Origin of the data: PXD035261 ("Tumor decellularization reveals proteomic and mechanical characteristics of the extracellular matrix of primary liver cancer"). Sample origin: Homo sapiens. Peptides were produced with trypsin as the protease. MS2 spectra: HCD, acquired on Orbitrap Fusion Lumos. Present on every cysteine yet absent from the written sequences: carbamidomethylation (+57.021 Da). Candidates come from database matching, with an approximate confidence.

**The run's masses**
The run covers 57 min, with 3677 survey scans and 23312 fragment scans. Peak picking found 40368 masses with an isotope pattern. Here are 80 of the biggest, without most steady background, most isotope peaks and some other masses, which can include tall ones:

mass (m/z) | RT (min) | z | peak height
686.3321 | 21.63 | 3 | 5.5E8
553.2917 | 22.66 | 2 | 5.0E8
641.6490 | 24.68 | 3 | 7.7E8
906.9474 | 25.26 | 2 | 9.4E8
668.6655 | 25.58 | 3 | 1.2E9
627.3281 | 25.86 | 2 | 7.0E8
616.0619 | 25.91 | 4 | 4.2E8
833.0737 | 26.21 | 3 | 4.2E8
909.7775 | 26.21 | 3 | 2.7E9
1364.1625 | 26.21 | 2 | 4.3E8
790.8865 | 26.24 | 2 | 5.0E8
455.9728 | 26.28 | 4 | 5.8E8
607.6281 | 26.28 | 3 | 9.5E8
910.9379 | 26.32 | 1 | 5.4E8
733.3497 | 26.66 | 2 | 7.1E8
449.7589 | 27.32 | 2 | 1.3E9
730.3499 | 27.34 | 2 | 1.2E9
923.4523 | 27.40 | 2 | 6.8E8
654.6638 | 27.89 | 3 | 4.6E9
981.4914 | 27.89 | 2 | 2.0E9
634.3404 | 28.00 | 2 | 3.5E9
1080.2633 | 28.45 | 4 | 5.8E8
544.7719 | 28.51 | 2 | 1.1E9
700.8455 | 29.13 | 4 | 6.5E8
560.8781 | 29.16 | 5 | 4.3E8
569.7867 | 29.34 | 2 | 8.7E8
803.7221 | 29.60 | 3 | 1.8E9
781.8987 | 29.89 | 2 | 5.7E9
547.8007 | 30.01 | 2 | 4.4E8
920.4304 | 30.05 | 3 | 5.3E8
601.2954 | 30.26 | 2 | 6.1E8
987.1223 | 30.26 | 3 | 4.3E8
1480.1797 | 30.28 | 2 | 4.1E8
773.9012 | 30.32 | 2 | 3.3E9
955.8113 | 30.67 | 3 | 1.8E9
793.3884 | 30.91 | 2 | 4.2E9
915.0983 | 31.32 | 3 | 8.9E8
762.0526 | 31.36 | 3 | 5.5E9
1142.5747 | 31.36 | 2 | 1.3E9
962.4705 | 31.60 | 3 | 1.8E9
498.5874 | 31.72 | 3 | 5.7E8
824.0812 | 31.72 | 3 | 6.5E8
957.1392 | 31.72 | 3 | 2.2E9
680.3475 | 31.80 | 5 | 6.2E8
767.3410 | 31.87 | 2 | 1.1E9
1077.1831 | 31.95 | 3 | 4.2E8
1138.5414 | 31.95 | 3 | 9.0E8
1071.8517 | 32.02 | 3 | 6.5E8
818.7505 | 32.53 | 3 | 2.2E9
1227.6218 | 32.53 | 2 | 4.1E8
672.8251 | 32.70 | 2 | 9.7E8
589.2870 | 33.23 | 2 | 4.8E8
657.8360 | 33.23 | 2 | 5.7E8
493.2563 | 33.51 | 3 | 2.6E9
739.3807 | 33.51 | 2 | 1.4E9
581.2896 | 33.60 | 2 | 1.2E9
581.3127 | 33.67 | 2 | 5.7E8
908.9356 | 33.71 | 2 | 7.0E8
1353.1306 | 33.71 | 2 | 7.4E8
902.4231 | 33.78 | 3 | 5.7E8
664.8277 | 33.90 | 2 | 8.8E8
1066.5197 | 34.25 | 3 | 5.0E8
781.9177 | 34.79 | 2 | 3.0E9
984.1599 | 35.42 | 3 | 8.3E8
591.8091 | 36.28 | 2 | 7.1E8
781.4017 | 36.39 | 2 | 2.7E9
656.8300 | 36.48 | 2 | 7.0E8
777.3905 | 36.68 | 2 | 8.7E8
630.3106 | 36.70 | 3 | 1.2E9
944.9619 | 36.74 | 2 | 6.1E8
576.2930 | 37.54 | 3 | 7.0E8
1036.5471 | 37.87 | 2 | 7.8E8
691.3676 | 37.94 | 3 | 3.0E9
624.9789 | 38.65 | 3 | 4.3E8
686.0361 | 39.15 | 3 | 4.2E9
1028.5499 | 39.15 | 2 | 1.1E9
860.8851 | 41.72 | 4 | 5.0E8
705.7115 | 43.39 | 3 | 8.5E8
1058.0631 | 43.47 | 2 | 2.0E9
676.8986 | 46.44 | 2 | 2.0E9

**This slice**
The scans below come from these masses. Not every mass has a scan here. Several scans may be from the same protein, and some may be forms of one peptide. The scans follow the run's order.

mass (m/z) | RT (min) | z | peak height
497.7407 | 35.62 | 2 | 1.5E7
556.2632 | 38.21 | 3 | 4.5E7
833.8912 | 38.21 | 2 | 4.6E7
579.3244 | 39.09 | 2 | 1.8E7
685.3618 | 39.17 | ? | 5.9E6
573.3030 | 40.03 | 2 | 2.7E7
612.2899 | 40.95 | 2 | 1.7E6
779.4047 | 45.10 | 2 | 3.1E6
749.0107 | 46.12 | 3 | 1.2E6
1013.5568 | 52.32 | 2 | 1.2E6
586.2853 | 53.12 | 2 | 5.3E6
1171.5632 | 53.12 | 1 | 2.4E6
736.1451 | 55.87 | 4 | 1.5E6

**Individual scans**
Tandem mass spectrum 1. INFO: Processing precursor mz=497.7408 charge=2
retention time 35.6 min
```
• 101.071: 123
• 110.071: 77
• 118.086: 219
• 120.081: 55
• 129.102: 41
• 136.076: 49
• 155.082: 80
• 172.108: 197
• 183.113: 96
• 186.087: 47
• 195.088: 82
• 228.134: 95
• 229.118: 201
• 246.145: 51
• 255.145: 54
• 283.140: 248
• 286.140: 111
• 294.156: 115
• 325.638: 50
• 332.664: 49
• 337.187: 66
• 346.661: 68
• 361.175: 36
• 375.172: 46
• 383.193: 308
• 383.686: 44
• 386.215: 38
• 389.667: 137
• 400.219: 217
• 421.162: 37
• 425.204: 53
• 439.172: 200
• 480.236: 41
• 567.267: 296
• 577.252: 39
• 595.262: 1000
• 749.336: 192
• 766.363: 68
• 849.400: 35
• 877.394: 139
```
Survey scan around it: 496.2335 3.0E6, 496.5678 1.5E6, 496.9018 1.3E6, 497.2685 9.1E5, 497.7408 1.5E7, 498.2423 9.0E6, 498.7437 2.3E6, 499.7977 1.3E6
What it could be:
1) DWHGVPGQV [99%]
Identified fragments: 101.071 = imm Q, 110.071 = imm H, 118.086 = y1, 155.082 = internal PG, 186.087 = internal GQ, 195.088 = internal HG, 228.134 = y2-H2O, 229.118 = y2-NH3, 246.145 = y2, 283.140 = internal PGQ, 286.140 = y3-NH3, 294.156 = internal HGV, 346.661 = b6 2+, 375.172 = b7 2+, 383.193 = y4-NH3, 400.219 = y4, 421.162 = b3-H2O, 439.172 = b3, 480.236 = internal WHGV, 567.267 = a5, 577.252 = b5-H2O, 595.262 = b5, 749.336 = b7, 849.400 = a8, 877.394 = b8

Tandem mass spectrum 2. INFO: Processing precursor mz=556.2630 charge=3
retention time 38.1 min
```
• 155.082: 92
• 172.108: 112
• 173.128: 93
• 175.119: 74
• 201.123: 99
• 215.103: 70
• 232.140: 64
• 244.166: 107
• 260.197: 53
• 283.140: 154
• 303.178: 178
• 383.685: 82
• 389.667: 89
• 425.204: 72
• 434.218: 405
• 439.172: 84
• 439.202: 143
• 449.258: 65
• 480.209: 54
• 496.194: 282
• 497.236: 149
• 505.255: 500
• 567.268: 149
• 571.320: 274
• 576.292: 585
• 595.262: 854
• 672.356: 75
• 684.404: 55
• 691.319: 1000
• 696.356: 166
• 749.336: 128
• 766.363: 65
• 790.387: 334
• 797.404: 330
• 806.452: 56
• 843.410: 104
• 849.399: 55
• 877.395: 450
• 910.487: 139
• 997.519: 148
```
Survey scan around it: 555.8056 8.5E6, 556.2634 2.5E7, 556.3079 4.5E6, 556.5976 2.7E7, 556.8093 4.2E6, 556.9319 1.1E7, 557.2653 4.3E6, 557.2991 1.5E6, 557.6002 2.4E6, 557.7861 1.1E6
Relative to scan 1, the neutral mass is about 672.30 Da heavier. The peaks in common include that scan's b3, b5, b7 and b8. Shifted by that mass: that scan's y1 to 790.387 (y8 here).
What it could be:
1) DWHGVPGQVDAAMAGR [99%]
Identified fragments: 155.082 = internal PG, 175.119 = y1, 215.103 = internal VD, 232.140 = y2, 283.140 = internal PGQ, 303.178 = y3, 434.218 = y4, 439.172 = b3, 439.202 = b8 2+, 496.194 = b4, 497.236 = internal PGQVD, 505.255 = y5, 567.268 = a5, 576.292 = y6, 595.262 = b5, 691.319 = y7, 749.336 = b7, 790.387 = y8, 849.399 = a8, 877.395 = b8
Probably mixed in: LSITGTYDLK/2 at m/z 555.81, with 201.123 = b2, 260.197 = y2, 696.356 = y6, 797.404 = y7, 910.487 = y8, 997.519 = y9

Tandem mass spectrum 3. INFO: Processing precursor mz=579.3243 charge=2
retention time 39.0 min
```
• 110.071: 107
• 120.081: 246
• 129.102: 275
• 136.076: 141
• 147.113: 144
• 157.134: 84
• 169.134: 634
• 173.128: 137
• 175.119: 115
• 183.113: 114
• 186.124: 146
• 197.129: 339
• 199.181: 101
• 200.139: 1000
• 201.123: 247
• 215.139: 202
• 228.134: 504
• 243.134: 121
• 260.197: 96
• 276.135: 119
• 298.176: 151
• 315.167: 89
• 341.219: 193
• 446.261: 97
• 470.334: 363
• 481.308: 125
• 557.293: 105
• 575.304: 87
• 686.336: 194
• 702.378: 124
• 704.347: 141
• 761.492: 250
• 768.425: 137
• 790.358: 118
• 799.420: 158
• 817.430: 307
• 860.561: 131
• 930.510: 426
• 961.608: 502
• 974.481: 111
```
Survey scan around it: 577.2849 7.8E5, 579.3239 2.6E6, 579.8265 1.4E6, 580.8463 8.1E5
What it could be:
1) NIILEEGKEI [99%]
Identified fragments: 200.139 = a2, 228.134 = b2, 243.134 = y2-H2O, 315.167 = internal EGK, 341.219 = b3, 446.261 = y4, 557.293 = y5-H2O, 575.304 = y5, 686.336 = y6-H2O, 704.347 = y6, 799.420 = y7-H2O, 817.430 = y7, 930.510 = y8

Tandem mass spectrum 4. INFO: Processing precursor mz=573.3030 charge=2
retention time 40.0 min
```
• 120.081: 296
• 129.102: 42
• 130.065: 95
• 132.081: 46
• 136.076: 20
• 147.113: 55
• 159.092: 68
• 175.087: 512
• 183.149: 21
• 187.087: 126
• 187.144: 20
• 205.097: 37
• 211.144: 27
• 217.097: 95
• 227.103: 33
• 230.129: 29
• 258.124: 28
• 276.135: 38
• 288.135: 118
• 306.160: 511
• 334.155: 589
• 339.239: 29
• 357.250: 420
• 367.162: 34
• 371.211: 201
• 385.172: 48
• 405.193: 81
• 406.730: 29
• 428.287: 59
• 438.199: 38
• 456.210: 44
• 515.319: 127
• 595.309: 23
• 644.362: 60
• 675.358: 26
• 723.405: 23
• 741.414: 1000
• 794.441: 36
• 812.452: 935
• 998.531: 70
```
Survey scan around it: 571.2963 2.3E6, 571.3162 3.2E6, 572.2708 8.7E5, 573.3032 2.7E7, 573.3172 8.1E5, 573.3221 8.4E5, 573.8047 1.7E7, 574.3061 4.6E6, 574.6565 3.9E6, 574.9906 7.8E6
What it could be:
1) FWAPESAPLK [99%]
Identified fragments: 120.081 = imm F, 129.102 = y1-H2O, 147.113 = y1, 159.092 = imm W, 183.149 = internal PL-CO, 211.144 = internal PL, 227.103 = internal PE, 230.129 = internal WA-CO, 258.124 = internal WA, 306.160 = a2, 334.155 = b2, 339.239 = y3-H2O, 357.250 = y3, 371.211 = y7 2+, 385.172 = internal APES, 405.193 = b3, 406.730 = y8 2+, 428.287 = y4, 515.319 = y5, 595.309 = internal PESAPL, 644.362 = y6, 723.405 = y7-H2O, 741.414 = y7, 794.441 = y8-H2O, 812.452 = y8, 998.531 = y9

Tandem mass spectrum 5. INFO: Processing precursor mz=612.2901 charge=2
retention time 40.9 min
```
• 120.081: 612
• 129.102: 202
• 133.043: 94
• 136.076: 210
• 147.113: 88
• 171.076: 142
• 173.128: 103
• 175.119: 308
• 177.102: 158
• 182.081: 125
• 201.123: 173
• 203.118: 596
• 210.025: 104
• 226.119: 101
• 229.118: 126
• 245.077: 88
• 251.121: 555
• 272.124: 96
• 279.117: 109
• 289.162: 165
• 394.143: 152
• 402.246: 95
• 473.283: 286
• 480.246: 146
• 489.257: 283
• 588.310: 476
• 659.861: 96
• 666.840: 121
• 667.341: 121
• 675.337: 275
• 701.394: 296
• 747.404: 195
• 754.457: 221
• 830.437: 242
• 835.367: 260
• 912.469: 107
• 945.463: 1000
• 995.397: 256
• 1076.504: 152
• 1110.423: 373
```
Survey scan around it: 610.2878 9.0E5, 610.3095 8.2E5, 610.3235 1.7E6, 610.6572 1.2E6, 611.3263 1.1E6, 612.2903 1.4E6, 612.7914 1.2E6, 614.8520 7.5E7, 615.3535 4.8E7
What it could be:
1) FMDEIDAIGGR [99%]
Identified fragments: 120.081 = imm F, 175.119 = y1, 201.123 = internal ID-CO, 229.118 = internal ID, 245.077 = internal DE, 251.121 = a2, 279.117 = b2, 289.162 = y3, 394.143 = b3, 402.246 = y4, 473.283 = y5, 588.310 = y6, 701.394 = y7, 830.437 = y8, 945.463 = y9, 1076.504 = y10

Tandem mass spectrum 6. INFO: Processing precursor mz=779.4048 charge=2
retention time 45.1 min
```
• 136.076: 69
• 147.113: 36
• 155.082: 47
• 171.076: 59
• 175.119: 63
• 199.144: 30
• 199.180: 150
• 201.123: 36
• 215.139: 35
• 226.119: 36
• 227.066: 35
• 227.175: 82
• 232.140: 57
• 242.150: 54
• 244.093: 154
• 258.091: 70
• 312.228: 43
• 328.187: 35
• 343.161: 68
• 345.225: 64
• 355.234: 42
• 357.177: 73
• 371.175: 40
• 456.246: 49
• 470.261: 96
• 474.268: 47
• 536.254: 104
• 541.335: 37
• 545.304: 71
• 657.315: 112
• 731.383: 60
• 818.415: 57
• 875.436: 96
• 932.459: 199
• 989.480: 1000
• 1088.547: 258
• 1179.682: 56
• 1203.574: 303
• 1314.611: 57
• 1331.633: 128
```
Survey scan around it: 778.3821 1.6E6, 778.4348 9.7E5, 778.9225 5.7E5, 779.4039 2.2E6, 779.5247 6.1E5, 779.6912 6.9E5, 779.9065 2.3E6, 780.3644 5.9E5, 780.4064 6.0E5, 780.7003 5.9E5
What it could be:
1) LLQDVGGGSWAELGR [99%]
Identified fragments: 175.119 = y1, 199.180 = a2, 227.175 = b2, 232.140 = y2, 242.150 = internal LQ, 244.093 = internal QD, 343.161 = internal QDV, 345.225 = y3, 355.234 = b3, 357.177 = internal LQD, 456.246 = internal LQDV, 470.261 = b4, 474.268 = y4, 545.304 = y5, 657.315 = y13-H2O 2+, 731.383 = y6, 818.415 = y7, 875.436 = y8, 932.459 = y9, 989.480 = y10, 1088.547 = y11, 1203.574 = y12, 1314.611 = y13-NH3, 1331.633 = y13

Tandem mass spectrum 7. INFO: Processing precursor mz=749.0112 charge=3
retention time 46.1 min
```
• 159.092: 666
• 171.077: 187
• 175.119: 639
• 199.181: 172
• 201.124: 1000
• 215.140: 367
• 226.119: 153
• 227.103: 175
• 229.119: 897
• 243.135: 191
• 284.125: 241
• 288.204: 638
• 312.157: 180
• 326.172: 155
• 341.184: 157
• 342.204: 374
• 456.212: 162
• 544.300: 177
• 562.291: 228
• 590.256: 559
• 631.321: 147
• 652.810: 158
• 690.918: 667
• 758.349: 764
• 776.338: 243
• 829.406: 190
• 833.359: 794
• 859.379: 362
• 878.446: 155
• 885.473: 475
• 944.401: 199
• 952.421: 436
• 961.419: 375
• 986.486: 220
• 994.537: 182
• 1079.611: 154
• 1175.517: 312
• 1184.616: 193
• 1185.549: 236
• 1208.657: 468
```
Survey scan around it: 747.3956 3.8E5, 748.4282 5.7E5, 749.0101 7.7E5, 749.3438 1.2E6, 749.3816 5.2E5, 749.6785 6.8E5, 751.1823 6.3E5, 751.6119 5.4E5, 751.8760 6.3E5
What it could be:
1) DLLWSDPDKDVQGWGENDR [99%]
Identified fragments: 159.092 = imm W, 175.119 = y1, 201.124 = a2, 229.119 = b2, 341.184 = internal PDK, 342.204 = b3, 456.212 = internal DPDK, 590.256 = y5, 758.349 = y13 2+, 776.338 = y6, 833.359 = y7, 859.379 = y15 2+, 952.421 = y16 2+, 961.419 = y8, 1175.517 = y10, 1185.549 = b10

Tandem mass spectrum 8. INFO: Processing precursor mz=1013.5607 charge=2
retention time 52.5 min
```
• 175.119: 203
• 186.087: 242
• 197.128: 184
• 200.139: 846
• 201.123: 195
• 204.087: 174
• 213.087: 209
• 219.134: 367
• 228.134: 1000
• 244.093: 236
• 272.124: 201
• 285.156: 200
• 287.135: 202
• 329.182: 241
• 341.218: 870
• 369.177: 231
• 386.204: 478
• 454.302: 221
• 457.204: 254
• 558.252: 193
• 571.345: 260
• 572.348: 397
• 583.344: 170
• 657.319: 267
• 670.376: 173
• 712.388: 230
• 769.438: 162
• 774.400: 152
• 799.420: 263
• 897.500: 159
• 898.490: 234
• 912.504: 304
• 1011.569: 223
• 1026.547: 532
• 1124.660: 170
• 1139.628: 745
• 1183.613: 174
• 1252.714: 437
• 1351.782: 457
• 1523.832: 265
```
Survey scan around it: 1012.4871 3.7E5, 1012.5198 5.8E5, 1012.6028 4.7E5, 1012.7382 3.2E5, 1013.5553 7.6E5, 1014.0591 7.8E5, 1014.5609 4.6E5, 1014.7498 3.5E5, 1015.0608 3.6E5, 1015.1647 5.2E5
What it could be:
1) NIILEEGKEILVGDVGQTV [99%]
Identified fragments: 186.087 = internal GQ, 200.139 = a2, 201.123 = y2-H2O, 219.134 = y2, 228.134 = b2, 272.124 = internal VGD, 285.156 = internal VGQ, 287.135 = internal GQT, 329.182 = y3-H2O, 341.218 = b3, 386.204 = y4-H2O, 454.302 = b4, 583.344 = b5, 657.319 = y7-H2O, 712.388 = b6, 774.400 = y8, 897.500 = b8, 1026.547 = b9, 1139.628 = b10, 1252.714 = b11, 1351.782 = b12, 1523.832 = b14

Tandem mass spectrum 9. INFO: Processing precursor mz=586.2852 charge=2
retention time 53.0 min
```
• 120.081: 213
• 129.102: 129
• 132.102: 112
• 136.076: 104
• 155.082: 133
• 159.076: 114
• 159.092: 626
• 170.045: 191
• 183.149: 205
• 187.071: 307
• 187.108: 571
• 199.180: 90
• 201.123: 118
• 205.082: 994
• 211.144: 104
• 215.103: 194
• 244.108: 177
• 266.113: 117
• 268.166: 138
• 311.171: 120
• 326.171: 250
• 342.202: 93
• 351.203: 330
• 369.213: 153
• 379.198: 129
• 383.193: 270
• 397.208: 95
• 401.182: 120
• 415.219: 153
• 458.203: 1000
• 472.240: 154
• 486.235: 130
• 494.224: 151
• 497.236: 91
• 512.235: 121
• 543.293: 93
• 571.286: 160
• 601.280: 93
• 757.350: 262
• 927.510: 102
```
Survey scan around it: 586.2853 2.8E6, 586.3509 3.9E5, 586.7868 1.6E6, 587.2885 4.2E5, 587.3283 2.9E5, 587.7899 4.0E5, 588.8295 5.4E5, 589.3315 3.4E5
What it could be:
1) DVWGIEGPIDA [99%]
Identified fragments: 155.082 = internal GP, 159.092 = imm W, 183.149 = internal PI-CO, 187.071 = y2-H2O, 187.108 = a2, 205.082 = y2, 211.144 = internal PI, 215.103 = b2, 244.108 = internal WG, 268.166 = internal GPI, 326.171 = internal PID, 383.193 = internal GPID, 397.208 = y4-H2O, 401.182 = b3, 415.219 = y4, 458.203 = b4, 472.240 = y5, 486.235 = internal WGIE, 543.293 = a5, 571.286 = b5, 601.280 = y6, 757.350 = b7

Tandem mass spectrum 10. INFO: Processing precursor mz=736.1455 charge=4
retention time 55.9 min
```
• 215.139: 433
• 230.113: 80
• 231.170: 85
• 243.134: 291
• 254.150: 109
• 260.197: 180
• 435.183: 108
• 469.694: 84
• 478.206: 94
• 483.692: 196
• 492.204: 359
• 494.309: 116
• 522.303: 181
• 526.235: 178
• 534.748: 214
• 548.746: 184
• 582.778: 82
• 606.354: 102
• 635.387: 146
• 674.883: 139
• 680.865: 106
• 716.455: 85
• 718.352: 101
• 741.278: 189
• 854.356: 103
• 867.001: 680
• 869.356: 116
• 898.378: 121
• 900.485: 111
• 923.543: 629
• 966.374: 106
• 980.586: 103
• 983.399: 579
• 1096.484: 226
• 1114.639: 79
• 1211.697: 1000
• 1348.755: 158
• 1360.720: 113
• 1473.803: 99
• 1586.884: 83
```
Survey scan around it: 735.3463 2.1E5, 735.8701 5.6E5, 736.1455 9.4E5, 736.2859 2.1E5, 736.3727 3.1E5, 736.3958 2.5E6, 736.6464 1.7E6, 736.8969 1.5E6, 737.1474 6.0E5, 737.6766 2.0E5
What it could be:
1) LESCHNQNILGTILHPNGNITELLLK [90%]
Identified fragments: 215.139 = a2, 243.134 = b2, 260.197 = y2, 435.183 = b7 2+, 483.692 = b8-NH3 2+, 492.204 = b8 2+, 548.746 = b9 2+, 606.354 = y11 2+, 674.883 = y12 2+, 716.455 = y6, 867.001 = y16 2+, 869.356 = b7, 900.485 = y24 3+, 923.543 = y17 2+, 966.374 = b8-NH3, 983.399 = b8, 1096.484 = b9, 1114.639 = y10, 1211.697 = y11, 1348.755 = y12

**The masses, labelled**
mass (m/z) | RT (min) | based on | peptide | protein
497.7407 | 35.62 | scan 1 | DWHGVPGQV | VTN
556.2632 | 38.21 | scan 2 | DWHGVPGQVDAAMAGR | VTN
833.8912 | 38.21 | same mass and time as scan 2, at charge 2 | DWHGVPGQVDAAMAGR | VTN
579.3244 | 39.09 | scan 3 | NIILEEGKEI | CFL1
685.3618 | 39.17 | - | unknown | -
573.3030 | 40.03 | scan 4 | FWAPESAPLK | CFL1 (or a close relative)
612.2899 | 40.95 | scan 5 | FMDEIDAIGGR | PSMC6
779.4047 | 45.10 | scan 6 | LLQDVGGGSWAELGR | CPNE1
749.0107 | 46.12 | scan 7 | DLLWSDPDKDVQGWGENDR | PPP1CB (or a close relative)
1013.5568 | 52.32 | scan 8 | NIILEEGKEILVGDVGQTV | CFL1
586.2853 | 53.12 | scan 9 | DVWGIEGPIDA | VTN
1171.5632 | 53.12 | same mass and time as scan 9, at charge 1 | DVWGIEGPIDA | VTN
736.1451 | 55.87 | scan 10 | LESCHNQNILGTILHPNGNITELLLK | SND1

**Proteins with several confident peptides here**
- Scans 1, 2 and 9: 3 peptides of Vitronectin (VTN, P04004). These scans cover residues 198-208 and 338-353 of its 478 residues.
- Scans 3, 4 and 8: 3 peptides of Cofilin-1 (CFL1, P23528). These scans cover residues 46-64 and 103-112 of its 166 residues. 1 of the peptides could also come from a close relative.